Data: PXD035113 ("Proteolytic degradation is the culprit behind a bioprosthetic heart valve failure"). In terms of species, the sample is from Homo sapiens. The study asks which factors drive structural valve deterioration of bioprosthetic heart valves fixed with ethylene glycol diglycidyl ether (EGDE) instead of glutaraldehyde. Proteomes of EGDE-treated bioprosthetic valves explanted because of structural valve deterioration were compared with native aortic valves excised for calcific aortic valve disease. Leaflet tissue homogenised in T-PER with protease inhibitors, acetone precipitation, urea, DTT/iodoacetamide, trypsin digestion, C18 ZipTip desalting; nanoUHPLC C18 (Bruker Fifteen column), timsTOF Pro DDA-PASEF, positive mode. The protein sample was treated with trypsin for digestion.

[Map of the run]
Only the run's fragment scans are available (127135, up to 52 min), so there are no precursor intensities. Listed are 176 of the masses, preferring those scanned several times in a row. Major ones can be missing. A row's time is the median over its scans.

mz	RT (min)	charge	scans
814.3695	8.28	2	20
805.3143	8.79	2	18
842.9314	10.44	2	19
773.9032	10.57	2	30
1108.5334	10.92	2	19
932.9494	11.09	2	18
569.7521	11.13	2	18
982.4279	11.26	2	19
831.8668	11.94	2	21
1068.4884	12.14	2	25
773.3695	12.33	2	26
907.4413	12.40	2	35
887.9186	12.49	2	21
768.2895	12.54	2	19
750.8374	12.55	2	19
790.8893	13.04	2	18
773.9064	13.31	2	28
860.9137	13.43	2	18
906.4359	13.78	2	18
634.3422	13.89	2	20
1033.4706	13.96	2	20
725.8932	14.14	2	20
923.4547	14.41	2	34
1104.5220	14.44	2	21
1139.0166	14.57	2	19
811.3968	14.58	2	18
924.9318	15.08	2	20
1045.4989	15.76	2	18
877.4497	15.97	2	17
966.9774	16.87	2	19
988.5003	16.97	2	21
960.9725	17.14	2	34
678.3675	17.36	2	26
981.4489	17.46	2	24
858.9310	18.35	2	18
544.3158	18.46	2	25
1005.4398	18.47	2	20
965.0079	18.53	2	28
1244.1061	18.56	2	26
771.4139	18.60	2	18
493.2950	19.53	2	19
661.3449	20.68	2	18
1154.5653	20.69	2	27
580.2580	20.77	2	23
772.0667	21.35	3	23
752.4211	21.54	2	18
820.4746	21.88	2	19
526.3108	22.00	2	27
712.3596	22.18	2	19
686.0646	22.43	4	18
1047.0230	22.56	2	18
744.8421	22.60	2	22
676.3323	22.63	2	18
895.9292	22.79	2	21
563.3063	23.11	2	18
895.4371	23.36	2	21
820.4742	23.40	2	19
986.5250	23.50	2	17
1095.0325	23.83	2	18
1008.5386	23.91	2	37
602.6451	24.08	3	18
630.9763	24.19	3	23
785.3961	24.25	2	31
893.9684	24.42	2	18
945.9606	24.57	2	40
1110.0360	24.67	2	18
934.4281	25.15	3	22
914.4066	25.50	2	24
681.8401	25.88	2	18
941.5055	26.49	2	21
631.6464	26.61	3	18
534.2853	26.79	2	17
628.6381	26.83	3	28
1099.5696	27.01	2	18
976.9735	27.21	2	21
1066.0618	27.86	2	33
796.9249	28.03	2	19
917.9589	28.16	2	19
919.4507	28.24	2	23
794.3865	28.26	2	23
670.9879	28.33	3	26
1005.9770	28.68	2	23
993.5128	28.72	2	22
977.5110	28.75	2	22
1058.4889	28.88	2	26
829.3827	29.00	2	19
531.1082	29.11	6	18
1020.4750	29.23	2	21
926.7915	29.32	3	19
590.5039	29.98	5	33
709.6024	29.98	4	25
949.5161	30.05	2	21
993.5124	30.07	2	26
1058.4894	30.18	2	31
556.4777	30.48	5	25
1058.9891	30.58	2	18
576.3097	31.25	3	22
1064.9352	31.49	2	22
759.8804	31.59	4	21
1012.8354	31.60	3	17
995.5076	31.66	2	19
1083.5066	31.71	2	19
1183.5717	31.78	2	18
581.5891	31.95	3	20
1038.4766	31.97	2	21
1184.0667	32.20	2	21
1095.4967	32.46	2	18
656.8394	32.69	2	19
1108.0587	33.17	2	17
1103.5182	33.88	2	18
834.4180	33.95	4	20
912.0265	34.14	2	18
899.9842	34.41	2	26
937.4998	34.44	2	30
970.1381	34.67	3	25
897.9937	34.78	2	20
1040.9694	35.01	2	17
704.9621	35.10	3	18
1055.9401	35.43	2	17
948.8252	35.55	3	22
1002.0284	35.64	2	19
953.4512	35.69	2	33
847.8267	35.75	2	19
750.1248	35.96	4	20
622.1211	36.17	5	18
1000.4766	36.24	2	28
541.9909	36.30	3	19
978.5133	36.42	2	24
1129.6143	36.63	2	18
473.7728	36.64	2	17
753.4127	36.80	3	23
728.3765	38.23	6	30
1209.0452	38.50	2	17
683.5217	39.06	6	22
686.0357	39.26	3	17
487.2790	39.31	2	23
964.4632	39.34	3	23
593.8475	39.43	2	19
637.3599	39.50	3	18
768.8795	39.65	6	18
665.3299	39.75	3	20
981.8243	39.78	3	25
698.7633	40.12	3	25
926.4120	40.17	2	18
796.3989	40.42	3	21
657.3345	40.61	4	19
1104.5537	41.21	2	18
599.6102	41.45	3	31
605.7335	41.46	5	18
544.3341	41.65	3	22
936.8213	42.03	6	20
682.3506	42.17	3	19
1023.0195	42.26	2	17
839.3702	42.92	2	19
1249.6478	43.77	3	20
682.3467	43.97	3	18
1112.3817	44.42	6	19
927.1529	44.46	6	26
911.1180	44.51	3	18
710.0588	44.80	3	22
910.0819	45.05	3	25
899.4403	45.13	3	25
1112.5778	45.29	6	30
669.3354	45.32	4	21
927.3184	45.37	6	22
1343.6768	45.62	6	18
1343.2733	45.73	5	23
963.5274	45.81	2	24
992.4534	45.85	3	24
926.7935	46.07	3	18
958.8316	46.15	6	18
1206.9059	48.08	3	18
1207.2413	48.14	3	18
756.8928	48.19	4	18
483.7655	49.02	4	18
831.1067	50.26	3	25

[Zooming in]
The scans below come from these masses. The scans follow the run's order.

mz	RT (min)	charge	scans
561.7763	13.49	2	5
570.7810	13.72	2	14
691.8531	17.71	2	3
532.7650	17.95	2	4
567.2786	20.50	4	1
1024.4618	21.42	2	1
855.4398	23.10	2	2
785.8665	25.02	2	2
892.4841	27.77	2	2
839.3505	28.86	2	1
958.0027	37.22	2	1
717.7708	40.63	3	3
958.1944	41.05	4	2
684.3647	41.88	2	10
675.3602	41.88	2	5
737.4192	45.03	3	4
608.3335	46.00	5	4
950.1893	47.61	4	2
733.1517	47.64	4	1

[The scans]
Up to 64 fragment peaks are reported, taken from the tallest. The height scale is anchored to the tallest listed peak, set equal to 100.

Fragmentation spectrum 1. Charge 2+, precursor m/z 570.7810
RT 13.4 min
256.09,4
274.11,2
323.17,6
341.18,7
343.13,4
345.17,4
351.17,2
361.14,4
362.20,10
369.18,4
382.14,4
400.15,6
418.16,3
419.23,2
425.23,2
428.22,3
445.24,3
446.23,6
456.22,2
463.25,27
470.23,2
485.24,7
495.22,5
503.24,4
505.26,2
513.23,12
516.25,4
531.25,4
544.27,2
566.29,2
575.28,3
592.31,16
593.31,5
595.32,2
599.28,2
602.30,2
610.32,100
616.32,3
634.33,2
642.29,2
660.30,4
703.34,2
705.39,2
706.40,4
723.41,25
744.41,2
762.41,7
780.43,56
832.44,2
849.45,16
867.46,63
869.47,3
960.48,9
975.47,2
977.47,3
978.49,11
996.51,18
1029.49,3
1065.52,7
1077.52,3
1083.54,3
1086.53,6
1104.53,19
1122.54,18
Leading candidate: GSESGIFTNTK 99%
Interpreted peaks:
| m/z | ion |
|---|---|
| 256.09 | b3-H2O |
| 274.11 | b3 |
| 343.13 | b4-H2O |
| 345.17 | y3-NH3 |
| 361.14 | b4 |
| 362.20 | y3 |
| 400.15 | b5-H2O |
| 418.16 | b5 |
| 419.23 | int. GIFT |
| 425.23 | y8-H2O++ |
| 445.24 | y4-H2O |
| 446.23 | y4-NH3 |
| 463.25 | y4 |
| 503.24 | a6 |
| 513.23 | b6-H2O |
| 531.25 | b6 |
| 592.31 | y5-H2O |
| 610.32 | y5 |
| 660.30 | b7-H2O |
| 705.39 | y6-H2O |
| 723.41 | y6 |
| 762.41 | y7-H2O |
| 780.43 | y7 |
| 849.45 | y8-H2O |
| 867.46 | y8 |
| 978.49 | y9-H2O |
| 996.51 | y9 |
| 1065.52 | y10-H2O |
| 1083.54 | y10 |

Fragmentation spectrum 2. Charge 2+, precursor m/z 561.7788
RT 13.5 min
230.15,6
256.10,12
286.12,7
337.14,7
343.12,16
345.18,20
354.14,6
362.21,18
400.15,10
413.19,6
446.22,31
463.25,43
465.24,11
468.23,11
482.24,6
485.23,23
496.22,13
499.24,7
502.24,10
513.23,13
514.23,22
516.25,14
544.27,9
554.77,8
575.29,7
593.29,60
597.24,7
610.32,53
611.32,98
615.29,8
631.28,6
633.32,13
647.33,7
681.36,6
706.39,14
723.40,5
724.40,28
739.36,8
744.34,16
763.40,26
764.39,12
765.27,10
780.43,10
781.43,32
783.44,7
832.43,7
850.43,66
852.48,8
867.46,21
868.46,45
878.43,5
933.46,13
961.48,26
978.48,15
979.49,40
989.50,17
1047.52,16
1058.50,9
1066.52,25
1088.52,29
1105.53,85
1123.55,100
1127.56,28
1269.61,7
Compared with scan 1, the neutral mass is about 18.00 Da lighter. Shared peaks include that scan's y3, y4, y5, y6, y7 and y8. Moved by the same mass: that scan's b4 to 343.12, b5 to 400.15, b6 to 513.23.
Leading candidate: GSE(-18.01)SGIFTNTK 50%; alternatively GS(-18.01)ESGIFTNTK 35%
Interpreted peaks (first sequence):
| m/z | ion |
|---|---|
| 230.15 | y2-H2O |
| 343.12 | b4 |
| 345.18 | y3-NH3 |
| 362.21 | y3 |
| 400.15 | b5 |
| 446.22 | y4-NH3 |
| 463.25 | y4 |
| 485.23 | a6 |
| 513.23 | b6 |
| 593.29 | y5-NH3 |
| 610.32 | y5 |
| 706.39 | y6-NH3 |
| 723.40 | y6 |
| 763.40 | y7-NH3 |
| 780.43 | y7 |
| 850.43 | y8-NH3 |
| 867.46 | y8 |
| 978.48 | y9 |
| 1047.52 | y10-H2O |

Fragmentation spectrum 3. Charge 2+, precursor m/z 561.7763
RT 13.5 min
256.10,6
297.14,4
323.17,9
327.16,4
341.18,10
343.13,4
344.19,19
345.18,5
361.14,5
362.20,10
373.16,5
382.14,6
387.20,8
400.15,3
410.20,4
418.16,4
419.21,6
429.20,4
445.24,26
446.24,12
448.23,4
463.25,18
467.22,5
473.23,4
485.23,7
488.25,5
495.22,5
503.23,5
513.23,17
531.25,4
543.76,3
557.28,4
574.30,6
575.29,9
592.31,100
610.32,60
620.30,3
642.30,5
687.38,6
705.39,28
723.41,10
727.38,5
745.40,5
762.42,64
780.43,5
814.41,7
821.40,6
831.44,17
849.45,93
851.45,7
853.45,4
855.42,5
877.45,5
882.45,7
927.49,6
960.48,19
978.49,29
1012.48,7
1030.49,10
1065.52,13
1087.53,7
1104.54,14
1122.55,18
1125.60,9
Against scan 1, this peptide measures about 18.01 Da lighter. Recurring here: that scan's b4 and b5. Shifted by that mass: that scan's y3 to 344.19, y4 to 445.24, y5 to 592.31, y6 to 705.39, y7 to 762.42.
Leading candidate: GSESGIFTNT(-18.01)K 65%; alternatively GSESGIFT(-18.01)NTK 20%
Interpreted peaks (first sequence):
| m/z | ion |
|---|---|
| 256.10 | b3-H2O |
| 327.16 | y3-NH3 |
| 343.13 | b4-H2O |
| 344.19 | y3 |
| 361.14 | b4 |
| 400.15 | b5-H2O |
| 418.16 | b5 |
| 445.24 | y4 |
| 513.23 | b6-H2O |
| 574.30 | y5-H2O |
| 575.29 | y5-NH3 |
| 592.31 | y5 |
| 687.38 | y6-H2O |
| 705.39 | y6 |
| 762.42 | y7 |
| 831.44 | y8-H2O |
| 849.45 | y8 |
| 960.48 | y9-H2O |
| 978.49 | y9 |
| 1065.52 | y10 |

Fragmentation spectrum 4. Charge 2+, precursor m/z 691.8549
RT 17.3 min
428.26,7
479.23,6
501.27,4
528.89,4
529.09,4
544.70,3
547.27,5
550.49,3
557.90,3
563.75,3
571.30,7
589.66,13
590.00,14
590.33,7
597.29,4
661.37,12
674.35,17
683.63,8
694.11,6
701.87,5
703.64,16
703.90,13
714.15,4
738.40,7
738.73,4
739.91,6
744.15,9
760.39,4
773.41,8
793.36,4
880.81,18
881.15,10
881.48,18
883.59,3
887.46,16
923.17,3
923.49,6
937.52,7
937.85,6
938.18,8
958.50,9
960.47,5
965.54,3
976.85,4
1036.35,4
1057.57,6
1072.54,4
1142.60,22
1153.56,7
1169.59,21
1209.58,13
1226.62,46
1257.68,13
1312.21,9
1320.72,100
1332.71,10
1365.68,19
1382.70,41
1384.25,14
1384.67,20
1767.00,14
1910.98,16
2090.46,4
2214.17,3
Leading candidate: GVGPNANVQELER 99%
Interpreted peaks:
| m/z | ion |
|---|---|
| 479.23 | b6-NH3 |
| 674.35 | y5 |
| 773.41 | y6 |
| 887.46 | y7 |
| 958.50 | y8 |
| 1072.54 | y9 |
| 1169.59 | y10 |
| 1209.58 | y11-NH3 |
| 1226.62 | y11 |
| 1382.70 | precursor |

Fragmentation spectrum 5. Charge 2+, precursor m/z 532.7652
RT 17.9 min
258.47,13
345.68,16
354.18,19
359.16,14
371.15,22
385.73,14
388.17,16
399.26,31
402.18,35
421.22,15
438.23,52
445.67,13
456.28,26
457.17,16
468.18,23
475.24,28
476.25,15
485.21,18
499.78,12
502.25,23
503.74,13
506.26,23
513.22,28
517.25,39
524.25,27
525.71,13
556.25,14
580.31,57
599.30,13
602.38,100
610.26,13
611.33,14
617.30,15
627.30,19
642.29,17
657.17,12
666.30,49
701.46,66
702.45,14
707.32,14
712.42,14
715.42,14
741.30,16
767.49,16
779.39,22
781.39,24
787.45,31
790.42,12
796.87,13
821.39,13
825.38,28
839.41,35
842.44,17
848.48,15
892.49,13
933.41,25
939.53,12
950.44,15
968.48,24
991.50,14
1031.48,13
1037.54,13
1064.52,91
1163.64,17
Leading candidate: PQMQAAYQK 90%
Interpreted peaks:
| m/z | ion |
|---|---|
| 438.23 | y3 |
| 468.18 | b4-NH3 |
| 485.21 | b4 |
| 524.25 | precursor-NH3++ |
| 556.25 | b5 |
| 580.31 | y5 |
| 599.30 | a6 |
| 610.26 | b6-NH3 |
| 627.30 | b6 |
| 839.41 | y7 |
| 950.44 | y8-NH3 |
| 1064.52 | precursor |

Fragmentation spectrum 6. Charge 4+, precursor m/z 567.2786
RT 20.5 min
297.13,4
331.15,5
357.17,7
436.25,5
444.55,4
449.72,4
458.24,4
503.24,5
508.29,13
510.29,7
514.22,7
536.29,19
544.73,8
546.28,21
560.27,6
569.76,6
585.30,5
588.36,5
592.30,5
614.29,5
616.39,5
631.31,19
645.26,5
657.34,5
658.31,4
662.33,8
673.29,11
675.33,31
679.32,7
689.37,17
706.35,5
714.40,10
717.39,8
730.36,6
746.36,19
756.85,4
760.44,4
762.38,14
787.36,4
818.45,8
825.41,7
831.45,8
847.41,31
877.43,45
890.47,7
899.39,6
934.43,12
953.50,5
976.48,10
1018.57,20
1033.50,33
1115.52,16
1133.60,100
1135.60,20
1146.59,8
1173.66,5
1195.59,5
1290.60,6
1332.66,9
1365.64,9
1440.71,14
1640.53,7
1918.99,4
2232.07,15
Leading candidate: HRELPEDVGLDASTAESFHR 99%
Interpreted peaks:
| m/z | ion |
|---|---|
| 503.24 | y9++ |
| 536.29 | b4 |
| 546.28 | y4 |
| 631.31 | b11++ |
| 658.31 | y18+++ |
| 675.33 | y5 |
| 746.36 | y6 |
| 762.38 | b6 |
| 847.41 | y7 |
| 877.43 | b7 |
| 934.43 | y8 |
| 976.48 | b8 |
| 1033.50 | b9 |
| 1146.59 | b10 |
| 1290.60 | y12 |
| 1332.66 | b12 |

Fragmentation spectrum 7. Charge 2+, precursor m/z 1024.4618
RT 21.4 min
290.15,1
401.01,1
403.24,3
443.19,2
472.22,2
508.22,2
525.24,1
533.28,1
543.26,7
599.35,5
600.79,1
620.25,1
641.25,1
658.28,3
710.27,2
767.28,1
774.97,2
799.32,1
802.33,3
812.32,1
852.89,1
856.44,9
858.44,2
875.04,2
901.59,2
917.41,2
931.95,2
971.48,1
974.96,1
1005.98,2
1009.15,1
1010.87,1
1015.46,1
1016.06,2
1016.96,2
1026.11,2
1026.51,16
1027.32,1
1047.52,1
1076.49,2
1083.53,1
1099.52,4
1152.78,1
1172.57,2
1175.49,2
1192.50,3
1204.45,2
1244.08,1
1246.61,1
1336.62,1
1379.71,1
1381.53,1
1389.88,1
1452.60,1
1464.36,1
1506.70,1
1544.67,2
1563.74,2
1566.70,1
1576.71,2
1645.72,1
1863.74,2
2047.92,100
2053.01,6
Leading candidate: SQQQADGSFQDPC(+57.02)PVLDR 99%
Interpreted peaks:
| m/z | ion |
|---|---|
| 290.15 | y2 |
| 403.24 | y3 |
| 443.19 | int. QQAD |
| 472.22 | b4 |
| 525.24 | b5-H2O |
| 543.26 | b5 |
| 599.35 | y5 |
| 641.25 | b6-NH3 |
| 658.28 | b6 |
| 802.33 | b8 |
| 852.89 | y15++ |
| 856.44 | y7 |
| 971.48 | y8 |
| 1015.46 | precursor-H2O++ |
| 1099.52 | y9 |
| 1175.49 | b11-NH3 |
| 1192.50 | b11 |
| 1246.61 | y10 |
| 1576.71 | y14 |
| 1645.72 | b15 |
| 2047.92 | precursor |

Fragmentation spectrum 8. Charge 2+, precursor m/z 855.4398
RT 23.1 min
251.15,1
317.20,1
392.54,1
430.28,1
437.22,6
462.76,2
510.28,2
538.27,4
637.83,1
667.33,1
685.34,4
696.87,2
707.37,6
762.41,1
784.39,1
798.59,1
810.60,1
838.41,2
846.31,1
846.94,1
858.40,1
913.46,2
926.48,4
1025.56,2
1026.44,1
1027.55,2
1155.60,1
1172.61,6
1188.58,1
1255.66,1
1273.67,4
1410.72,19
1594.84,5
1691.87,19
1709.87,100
Leading candidate: N(+0.98)AIHTFVQSGSHLAAR 98%
Interpreted peaks:
| m/z | ion |
|---|---|
| 317.20 | y3 |
| 430.28 | y4 |
| 437.22 | b4 |
| 538.27 | b5 |
| 667.33 | b6-H2O |
| 685.34 | b6 |
| 696.87 | y13-H2O++ |
| 762.41 | y14++ |
| 784.39 | b7 |
| 846.94 | precursor-NH3++ |
| 926.48 | y9 |
| 1025.56 | y10 |
| 1155.60 | y11-NH3 |
| 1172.61 | y11 |
| 1255.66 | y12-H2O |
| 1273.67 | y12 |
| 1410.72 | y13 |
| 1594.84 | y15 |
| 1709.87 | precursor |

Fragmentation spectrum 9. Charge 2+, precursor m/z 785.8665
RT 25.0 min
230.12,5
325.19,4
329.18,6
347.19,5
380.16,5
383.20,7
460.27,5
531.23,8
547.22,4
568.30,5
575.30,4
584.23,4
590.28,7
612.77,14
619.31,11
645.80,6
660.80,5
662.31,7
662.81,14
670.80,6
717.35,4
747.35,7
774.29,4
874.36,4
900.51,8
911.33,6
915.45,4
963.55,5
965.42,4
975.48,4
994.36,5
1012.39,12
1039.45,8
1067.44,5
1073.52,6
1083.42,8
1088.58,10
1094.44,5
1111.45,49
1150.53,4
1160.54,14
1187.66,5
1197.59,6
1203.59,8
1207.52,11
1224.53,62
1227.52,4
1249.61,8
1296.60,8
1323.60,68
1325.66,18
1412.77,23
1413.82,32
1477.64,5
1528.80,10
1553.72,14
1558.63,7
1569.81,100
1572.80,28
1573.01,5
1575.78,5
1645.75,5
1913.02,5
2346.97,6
Leading candidate: YSFC(+57.02)TDHTVLVQT 99%
Interpreted peaks:
| m/z | ion |
|---|---|
| 230.12 | y2-H2O |
| 329.18 | y3-H2O |
| 347.19 | y3 |
| 380.16 | b3-H2O |
| 460.27 | y4 |
| 547.22 | b9-H2O++ |
| 612.77 | b10++ |
| 662.31 | b11++ |
| 774.29 | b6 |
| 911.33 | b7 |
| 994.36 | b8-H2O |
| 1012.39 | b8 |
| 1111.45 | b9 |
| 1224.53 | b10 |
| 1323.60 | b11 |

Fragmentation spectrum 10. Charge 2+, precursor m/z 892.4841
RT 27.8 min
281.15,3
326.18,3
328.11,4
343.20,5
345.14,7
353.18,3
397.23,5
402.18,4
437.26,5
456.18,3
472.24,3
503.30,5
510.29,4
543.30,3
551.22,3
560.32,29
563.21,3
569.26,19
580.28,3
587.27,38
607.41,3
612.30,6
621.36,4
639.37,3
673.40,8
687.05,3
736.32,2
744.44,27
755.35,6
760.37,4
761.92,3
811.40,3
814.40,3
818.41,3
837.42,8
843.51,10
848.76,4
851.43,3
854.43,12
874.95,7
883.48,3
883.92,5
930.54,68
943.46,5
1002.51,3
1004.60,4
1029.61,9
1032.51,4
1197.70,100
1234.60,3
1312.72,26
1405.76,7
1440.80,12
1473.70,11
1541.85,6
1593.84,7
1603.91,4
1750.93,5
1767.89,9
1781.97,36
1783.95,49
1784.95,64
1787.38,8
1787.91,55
Leading candidate: ELTQDPAVSVALGQTVR 99%
Interpreted peaks:
| m/z | ion |
|---|---|
| 326.18 | b3-H2O |
| 343.20 | int. LTQ |
| 345.14 | int. TQD |
| 472.24 | b4 |
| 503.30 | y4 |
| 543.30 | y5-NH3 |
| 560.32 | y5 |
| 569.26 | b5-H2O |
| 587.27 | b5 |
| 673.40 | y6 |
| 744.44 | y7 |
| 755.35 | b7 |
| 843.51 | y8 |
| 854.43 | b8 |
| 883.48 | precursor-H2O++ |
| 930.54 | y9 |
| 1029.61 | y10 |
| 1197.70 | y12 |
| 1312.72 | y13 |
| 1440.80 | y14 |
| 1541.85 | y15 |

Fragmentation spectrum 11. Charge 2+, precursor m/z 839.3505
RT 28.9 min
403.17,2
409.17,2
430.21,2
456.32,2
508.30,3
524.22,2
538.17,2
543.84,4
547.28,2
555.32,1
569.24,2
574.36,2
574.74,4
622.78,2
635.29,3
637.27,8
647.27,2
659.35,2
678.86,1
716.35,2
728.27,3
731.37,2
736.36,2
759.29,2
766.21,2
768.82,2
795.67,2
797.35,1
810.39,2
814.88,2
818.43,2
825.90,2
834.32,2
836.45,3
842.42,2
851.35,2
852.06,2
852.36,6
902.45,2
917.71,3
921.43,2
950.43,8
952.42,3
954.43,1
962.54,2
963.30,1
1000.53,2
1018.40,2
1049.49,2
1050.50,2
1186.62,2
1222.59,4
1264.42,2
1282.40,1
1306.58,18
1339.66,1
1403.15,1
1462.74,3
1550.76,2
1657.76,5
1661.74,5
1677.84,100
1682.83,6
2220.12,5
Leading candidate: C(+39.99)LDPC(+57.02)VVSEENMNK 40%
Interpreted peaks:
| m/z | ion |
|---|---|
| 635.29 | y5 |
| 728.27 | b6 |
| 834.32 | y7-NH3 |
| 851.35 | y7 |
| 950.43 | y8 |
| 1049.49 | y9 |
| 1050.50 | y9 isotope |
| 1306.58 | y11 |

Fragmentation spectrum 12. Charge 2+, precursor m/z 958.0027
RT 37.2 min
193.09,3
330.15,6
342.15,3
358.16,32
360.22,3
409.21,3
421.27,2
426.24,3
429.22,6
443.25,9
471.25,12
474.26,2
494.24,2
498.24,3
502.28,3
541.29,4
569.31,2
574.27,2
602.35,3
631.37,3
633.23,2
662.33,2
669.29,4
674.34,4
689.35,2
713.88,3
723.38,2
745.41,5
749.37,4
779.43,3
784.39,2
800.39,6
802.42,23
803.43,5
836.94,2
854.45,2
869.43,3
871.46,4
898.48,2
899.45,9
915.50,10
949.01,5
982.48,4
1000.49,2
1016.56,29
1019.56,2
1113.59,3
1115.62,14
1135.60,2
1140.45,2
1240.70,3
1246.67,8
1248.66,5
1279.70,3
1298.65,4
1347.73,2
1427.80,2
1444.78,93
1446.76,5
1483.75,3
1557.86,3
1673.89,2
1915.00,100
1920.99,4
Leading candidate: IEDLPTMVTLGNSFLHK 99%
Interpreted peaks:
| m/z | ion |
|---|---|
| 330.15 | int. PTM |
| 358.16 | b3 |
| 429.22 | int. PTMV |
| 443.25 | a4 |
| 471.25 | b4 |
| 631.37 | y5 |
| 713.88 | y13-H2O++ |
| 745.41 | y6 |
| 779.43 | y14++ |
| 800.39 | b7 |
| 802.42 | y7 |
| 836.94 | y15++ |
| 898.48 | y8-NH3 |
| 899.45 | b8 |
| 915.50 | y8 |
| 949.01 | precursor-H2O++ |
| 982.48 | b9-H2O |
| 1000.49 | b9 |
| 1016.56 | y9 |
| 1113.59 | b10 |
| 1115.62 | y10 |
| 1246.67 | y11 |
| 1347.73 | y12 |
| 1444.78 | y13 |
| 1557.86 | y14 |
| 1915.00 | precursor |

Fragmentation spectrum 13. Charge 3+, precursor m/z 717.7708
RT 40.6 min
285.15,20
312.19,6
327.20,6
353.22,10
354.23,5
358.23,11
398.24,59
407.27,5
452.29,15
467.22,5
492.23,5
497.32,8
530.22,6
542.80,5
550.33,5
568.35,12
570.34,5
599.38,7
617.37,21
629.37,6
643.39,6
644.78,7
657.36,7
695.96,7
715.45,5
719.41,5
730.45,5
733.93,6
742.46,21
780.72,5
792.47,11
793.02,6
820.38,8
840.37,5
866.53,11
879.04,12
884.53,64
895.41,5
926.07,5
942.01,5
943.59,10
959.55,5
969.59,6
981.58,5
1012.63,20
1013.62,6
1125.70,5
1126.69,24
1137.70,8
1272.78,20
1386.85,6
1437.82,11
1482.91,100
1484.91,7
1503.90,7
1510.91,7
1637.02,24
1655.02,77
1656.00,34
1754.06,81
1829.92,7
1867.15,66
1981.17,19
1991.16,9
Leading candidate: (+57.02)-LNLVATPLFLKPGIPYPIK 80%
Interpreted peaks:
| m/z | ion |
|---|---|
| 285.15 | b2 |
| 312.19 | int. TPL |
| 327.20 | int. NLV |
| 398.24 | b3 |
| 497.32 | b4 |
| 550.33 | b5-H2O |
| 568.35 | b5 |
| 617.37 | y5 |
| 730.45 | y6 |
| 792.47 | y14++ |
| 884.53 | y8 |
| 1012.63 | y9 |
| 1125.70 | y10 |
| 1272.78 | y11 |
| 1482.91 | y13 |
| 1655.02 | y15 |
| 1754.06 | y16 |
| 1867.15 | y17 |
| 1981.17 | y18 |

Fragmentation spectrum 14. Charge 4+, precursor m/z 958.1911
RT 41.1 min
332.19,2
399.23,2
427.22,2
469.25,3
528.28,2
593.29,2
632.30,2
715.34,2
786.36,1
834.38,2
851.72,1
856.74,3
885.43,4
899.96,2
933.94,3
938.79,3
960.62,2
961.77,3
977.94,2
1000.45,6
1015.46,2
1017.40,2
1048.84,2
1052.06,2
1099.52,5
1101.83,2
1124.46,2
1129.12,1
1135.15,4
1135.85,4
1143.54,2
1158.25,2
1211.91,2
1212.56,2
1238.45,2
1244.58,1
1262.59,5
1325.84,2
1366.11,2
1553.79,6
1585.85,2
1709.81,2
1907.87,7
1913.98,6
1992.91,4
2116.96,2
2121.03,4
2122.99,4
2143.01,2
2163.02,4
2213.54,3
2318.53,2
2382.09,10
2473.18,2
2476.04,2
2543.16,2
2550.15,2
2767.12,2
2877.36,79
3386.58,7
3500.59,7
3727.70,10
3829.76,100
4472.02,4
Leading candidate: no confident match

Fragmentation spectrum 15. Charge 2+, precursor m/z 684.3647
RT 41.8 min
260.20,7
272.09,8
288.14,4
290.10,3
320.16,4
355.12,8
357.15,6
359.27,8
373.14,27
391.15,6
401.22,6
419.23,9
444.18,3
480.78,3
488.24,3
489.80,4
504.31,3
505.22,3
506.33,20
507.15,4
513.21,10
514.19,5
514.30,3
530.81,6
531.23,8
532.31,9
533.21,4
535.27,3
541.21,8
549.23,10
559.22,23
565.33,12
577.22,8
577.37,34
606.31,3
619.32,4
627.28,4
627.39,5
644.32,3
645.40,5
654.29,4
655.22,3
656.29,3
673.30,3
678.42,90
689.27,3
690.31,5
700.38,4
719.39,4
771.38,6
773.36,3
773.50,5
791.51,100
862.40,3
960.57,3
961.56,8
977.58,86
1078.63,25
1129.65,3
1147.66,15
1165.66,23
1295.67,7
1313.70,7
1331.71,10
Leading candidate: DSSTWLTAFVLK 99%
Interpreted peaks:
| m/z | ion |
|---|---|
| 260.20 | y2 |
| 272.09 | b3-H2O |
| 290.10 | b3 |
| 320.16 | int. TAF |
| 359.27 | y3 |
| 373.14 | b4-H2O |
| 391.15 | b4 |
| 401.22 | int. TWL |
| 419.23 | int. TAFV |
| 480.78 | y8-NH3++ |
| 506.33 | y4 |
| 530.81 | y9-H2O++ |
| 549.23 | a5 |
| 559.22 | b5-H2O |
| 577.22 | b5 |
| 577.37 | y5 |
| 678.42 | y6 |
| 690.31 | b6 |
| 773.36 | b7-H2O |
| 773.50 | y7-H2O |
| 791.51 | y7 |
| 862.40 | b8 |
| 977.58 | y8 |
| 1078.63 | y9 |
| 1147.66 | y10-H2O |
| 1165.66 | y10 |

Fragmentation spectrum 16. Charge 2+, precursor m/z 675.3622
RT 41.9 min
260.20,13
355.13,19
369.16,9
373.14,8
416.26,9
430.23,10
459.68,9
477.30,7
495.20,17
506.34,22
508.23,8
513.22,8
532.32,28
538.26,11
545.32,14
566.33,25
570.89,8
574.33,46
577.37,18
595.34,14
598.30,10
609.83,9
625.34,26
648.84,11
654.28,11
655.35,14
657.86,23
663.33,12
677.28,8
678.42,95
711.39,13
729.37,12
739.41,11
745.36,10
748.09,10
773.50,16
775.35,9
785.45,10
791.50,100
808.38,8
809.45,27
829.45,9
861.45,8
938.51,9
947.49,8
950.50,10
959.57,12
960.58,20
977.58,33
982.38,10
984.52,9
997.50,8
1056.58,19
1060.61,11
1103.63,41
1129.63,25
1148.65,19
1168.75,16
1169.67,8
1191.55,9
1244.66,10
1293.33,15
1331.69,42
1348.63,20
Compared with scan 15, the neutral mass is about 18.00 Da lighter. The peaks in common include scan 15's y2, y4, y5, y6, y7 and y8. Moved by the same mass: that scan's b4 to 373.14, y9 to 1060.61.
Leading candidate: DSST(-18.01)WLTAFVLK 70%; alternatively DSS(-18.01)TWLTAFVLK 15%
Interpreted peaks (first sequence):
| m/z | ion |
|---|---|
| 260.20 | y2 |
| 355.13 | b4-H2O |
| 373.14 | b4 |
| 506.34 | y4 |
| 574.33 | y10++ |
| 577.37 | y5 |
| 654.28 | b6-H2O |
| 678.42 | y6 |
| 773.50 | y7-H2O |
| 791.50 | y7 |
| 959.57 | y8-H2O |
| 977.58 | y8 |
| 1060.61 | y9 |
| 1129.63 | y10-H2O |

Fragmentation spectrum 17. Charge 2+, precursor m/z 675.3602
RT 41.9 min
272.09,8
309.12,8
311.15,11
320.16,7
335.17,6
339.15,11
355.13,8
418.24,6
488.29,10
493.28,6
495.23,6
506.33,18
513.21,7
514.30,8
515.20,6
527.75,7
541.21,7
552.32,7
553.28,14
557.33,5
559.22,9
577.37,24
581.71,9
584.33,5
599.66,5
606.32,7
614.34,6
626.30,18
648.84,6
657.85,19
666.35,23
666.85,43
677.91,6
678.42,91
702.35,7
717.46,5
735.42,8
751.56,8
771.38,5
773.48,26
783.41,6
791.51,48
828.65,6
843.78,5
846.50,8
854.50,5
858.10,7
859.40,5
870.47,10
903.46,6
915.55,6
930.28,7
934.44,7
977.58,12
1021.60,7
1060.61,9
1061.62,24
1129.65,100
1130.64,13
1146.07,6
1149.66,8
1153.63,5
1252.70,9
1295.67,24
Compared with scan 15, the neutral mass is about 18.01 Da lighter. Recurring here: that scan's y4, y5, y6, y7 and y8. Shifted by that mass: that scan's b5 to 559.22, y9 to 1060.61.
Leading candidate: DSST(-18.01)WLTAFVLK 65%; alternatively D(-18.01)SSTWLTAFVLK 15%; alternatively DSS(-18.01)TWLTAFVLK 5%
Interpreted peaks (first sequence):
| m/z | ion |
|---|---|
| 272.09 | b3-H2O |
| 320.16 | int. TAF |
| 355.13 | b4-H2O |
| 506.33 | y4 |
| 541.21 | b5-H2O |
| 559.22 | b5 |
| 577.37 | y5 |
| 666.35 | precursor-H2O++ |
| 666.85 | precursor-NH3++ |
| 678.42 | y6 |
| 773.48 | y7-H2O |
| 791.51 | y7 |
| 977.58 | y8 |
| 1060.61 | y9 |
| 1129.65 | y10-H2O |
| 1130.64 | y10-NH3 |

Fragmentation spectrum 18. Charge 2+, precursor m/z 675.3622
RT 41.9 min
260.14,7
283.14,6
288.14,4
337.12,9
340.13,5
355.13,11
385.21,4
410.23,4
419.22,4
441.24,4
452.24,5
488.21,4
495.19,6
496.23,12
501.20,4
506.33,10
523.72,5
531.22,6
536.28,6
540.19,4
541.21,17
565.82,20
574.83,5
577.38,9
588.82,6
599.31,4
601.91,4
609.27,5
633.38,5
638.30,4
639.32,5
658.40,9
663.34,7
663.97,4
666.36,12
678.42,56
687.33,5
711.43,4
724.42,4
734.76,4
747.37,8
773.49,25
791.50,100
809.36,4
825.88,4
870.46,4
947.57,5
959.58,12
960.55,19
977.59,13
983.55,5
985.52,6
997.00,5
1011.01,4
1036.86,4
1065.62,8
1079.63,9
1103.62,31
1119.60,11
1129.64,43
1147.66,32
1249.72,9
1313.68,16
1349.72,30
Leading candidate: DSST(-18.01)WLTAFVLK 45%; alternatively DSS(-18.01)TWLTAFVLK 35%
Interpreted peaks (first sequence):
| m/z | ion |
|---|---|
| 355.13 | b4-H2O |
| 506.33 | y4 |
| 541.21 | b5-H2O |
| 565.82 | y10-NH3++ |
| 577.38 | y5 |
| 666.36 | precursor-H2O++ |
| 678.42 | y6 |
| 773.49 | y7-H2O |
| 791.50 | y7 |
| 959.58 | y8-H2O |
| 960.55 | y8-NH3 |
| 977.59 | y8 |
| 1129.64 | y10-H2O |
| 1147.66 | y10 |
| 1349.72 | precursor |

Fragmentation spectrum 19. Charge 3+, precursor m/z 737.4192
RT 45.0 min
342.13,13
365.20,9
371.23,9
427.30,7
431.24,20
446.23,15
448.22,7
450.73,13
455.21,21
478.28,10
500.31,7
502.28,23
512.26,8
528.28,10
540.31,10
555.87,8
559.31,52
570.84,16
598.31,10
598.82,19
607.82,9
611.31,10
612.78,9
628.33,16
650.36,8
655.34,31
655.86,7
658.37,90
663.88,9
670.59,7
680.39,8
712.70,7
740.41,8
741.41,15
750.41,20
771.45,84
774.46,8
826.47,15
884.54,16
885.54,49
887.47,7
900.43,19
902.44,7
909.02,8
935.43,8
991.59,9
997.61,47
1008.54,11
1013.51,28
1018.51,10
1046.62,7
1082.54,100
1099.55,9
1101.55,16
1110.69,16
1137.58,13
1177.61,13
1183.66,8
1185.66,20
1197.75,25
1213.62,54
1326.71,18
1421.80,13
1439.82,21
Leading candidate: STKEIPDEISILLLGVAHFK 99%
Interpreted peaks:
| m/z | ion |
|---|---|
| 365.20 | int. GVAH |
| 431.24 | y3 |
| 446.23 | b4 |
| 455.21 | int. EIPD |
| 502.28 | y4 |
| 559.31 | b5 |
| 598.31 | b11-H2O++ |
| 655.34 | b12-NH3++ |
| 658.37 | y6 |
| 771.45 | y7 |
| 826.47 | y15++ |
| 884.54 | y8 |
| 900.43 | b8 |
| 997.61 | y9 |
| 1013.51 | b9 |
| 1082.54 | b10-H2O |
| 1110.69 | y10 |
| 1197.75 | y11 |
| 1213.62 | b11 |
| 1326.71 | b12 |
| 1421.80 | b13-H2O |
| 1439.82 | b13 |

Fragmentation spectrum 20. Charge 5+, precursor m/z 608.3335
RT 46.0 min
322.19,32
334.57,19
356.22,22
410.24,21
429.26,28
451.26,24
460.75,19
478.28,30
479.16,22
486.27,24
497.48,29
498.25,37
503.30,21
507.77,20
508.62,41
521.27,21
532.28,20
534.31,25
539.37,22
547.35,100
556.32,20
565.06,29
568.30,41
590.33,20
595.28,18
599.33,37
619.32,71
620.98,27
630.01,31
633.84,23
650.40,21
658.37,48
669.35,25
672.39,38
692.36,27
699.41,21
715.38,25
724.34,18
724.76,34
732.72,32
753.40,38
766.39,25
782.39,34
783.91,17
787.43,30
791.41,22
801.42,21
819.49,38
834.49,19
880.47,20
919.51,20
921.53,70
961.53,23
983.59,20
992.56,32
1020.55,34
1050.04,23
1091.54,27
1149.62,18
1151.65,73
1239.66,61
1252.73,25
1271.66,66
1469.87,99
Leading candidate: AHLPAEFTPAVHASLDKFLASVSTVLTSK 90%
Interpreted peaks:
| m/z | ion |
|---|---|
| 322.19 | b3 |
| 547.35 | y5 |
| 619.32 | b6 |
| 766.39 | b7 |
| 834.49 | y8 |
| 921.53 | y9 |
| 992.56 | y10 |
| 1252.73 | y12 |
| 1271.66 | b12 |

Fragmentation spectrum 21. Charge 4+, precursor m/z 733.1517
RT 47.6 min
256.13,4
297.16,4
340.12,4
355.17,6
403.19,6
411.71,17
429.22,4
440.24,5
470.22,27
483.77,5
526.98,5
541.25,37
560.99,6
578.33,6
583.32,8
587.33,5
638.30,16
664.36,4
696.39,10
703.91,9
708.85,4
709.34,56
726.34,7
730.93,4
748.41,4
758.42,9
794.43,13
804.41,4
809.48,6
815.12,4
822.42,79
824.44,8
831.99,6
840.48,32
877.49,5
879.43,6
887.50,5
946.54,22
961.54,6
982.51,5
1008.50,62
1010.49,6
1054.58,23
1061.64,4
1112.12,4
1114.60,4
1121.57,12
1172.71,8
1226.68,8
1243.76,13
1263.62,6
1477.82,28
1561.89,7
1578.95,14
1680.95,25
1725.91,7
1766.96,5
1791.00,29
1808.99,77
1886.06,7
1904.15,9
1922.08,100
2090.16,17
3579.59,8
Leading candidate: PM(+15.99)PQAPALWIETTAYALLHLLLHEGK 55%; alternatively P(+15.99)MPQAPALWIETTAYALLHLLLHEGK 20%; alternatively PMP(+15.99)QAPALWIETTAYALLHLLLHEGK 20%
Interpreted peaks (first sequence):
| m/z | ion |
|---|---|
| 297.16 | int. PQA |
| 403.19 | int. ETTA |
| 526.98 | y14+++ |
| 541.25 | b5 |
| 578.33 | int. PQAPAL |
| 583.32 | y5 |
| 638.30 | b6 |
| 703.91 | y12++ |
| 709.34 | b7 |
| 730.93 | y13-NH3++ |
| 758.42 | b8-CH4SO |
| 794.43 | a8 |
| 804.41 | b8-H2O |
| 809.48 | y7 |
| 822.42 | b8 |
| 840.48 | y15++ |
| 946.54 | y8 |
| 961.54 | y17++ |
| 1008.50 | b9 |
| 1054.58 | y18++ |
| 1121.57 | b10 |
| 1172.71 | y10 |
| 1243.76 | y11 |
| 1561.89 | y14-NH3 |
| 1791.00 | y16-H2O |
| 1808.99 | y16 |
| 1922.08 | y17 |
| 2090.16 | y18-H2O |

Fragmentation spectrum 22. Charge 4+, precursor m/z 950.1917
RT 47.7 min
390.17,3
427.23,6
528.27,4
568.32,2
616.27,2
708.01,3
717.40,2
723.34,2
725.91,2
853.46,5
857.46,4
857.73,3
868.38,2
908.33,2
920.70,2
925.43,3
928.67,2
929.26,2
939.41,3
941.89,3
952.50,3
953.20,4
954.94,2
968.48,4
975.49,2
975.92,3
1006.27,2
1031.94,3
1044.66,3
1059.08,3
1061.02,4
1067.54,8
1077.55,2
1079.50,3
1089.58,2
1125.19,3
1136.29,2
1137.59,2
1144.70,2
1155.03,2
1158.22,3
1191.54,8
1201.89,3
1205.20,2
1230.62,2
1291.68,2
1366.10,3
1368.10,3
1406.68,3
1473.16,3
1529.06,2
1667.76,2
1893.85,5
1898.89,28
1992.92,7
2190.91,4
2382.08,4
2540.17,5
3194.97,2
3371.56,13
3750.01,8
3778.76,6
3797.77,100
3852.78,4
Leading candidate: TPEVTC(+57.02)VVVDVSHEDPEVQFNWYVDGVEVHNAK 90%
Interpreted peaks:
| m/z | ion |
|---|---|
| 427.23 | b4 |
| 528.27 | b5 |
| 568.32 | y5 |
| 853.46 | y8 |
| 968.48 | y9 |
| 1067.54 | y10 |
| 1191.54 | b21++ |
| 1230.62 | y11 |
| 1366.10 | b23++ |
| 1406.68 | b24-H2O++ |
| 1473.16 | b25++ |
| 1667.76 | b15 |
| 1893.85 | b17 |
| 1992.92 | b18 |
| 2382.08 | b21 |
| 3371.56 | y29 |
| 3797.77 | precursor |

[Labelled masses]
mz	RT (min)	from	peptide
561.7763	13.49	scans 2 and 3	GSESGIFTNT(-18.01)K (site uncertain)
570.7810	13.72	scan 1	GSESGIFTNTK
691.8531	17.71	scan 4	GVGPNANVQELER
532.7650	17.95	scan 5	PQMQAAYQK
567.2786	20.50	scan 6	HRELPEDVGLDASTAESFHR
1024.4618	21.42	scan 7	SQQQADGSFQDPC(+57.02)PVLDR
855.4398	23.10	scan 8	N(+0.98)AIHTFVQSGSHLAAR
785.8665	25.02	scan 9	YSFC(+57.02)TDHTVLVQT
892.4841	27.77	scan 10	ELTQDPAVSVALGQTVR
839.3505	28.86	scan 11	C(+39.99)LDPC(+57.02)VVSEENMNK (only a guess)
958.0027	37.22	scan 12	IEDLPTMVTLGNSFLHK
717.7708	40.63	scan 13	(+57.02)-LNLVATPLFLKPGIPYPIK (uncertain)
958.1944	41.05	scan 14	unlabelled
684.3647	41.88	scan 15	DSSTWLTAFVLK
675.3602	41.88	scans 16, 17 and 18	DSST(-18.01)WLTAFVLK (uncertain)
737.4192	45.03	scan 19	STKEIPDEISILLLGVAHFK
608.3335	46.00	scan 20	AHLPAEFTPAVHASLDKFLASVSTVLTSK
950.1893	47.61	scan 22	TPEVTC(+57.02)VVVDVSHEDPEVQFNWYVDGVEVHNAK
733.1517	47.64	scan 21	PM(+15.99)PQAPALWIETTAYALLHLLLHEGK (site uncertain)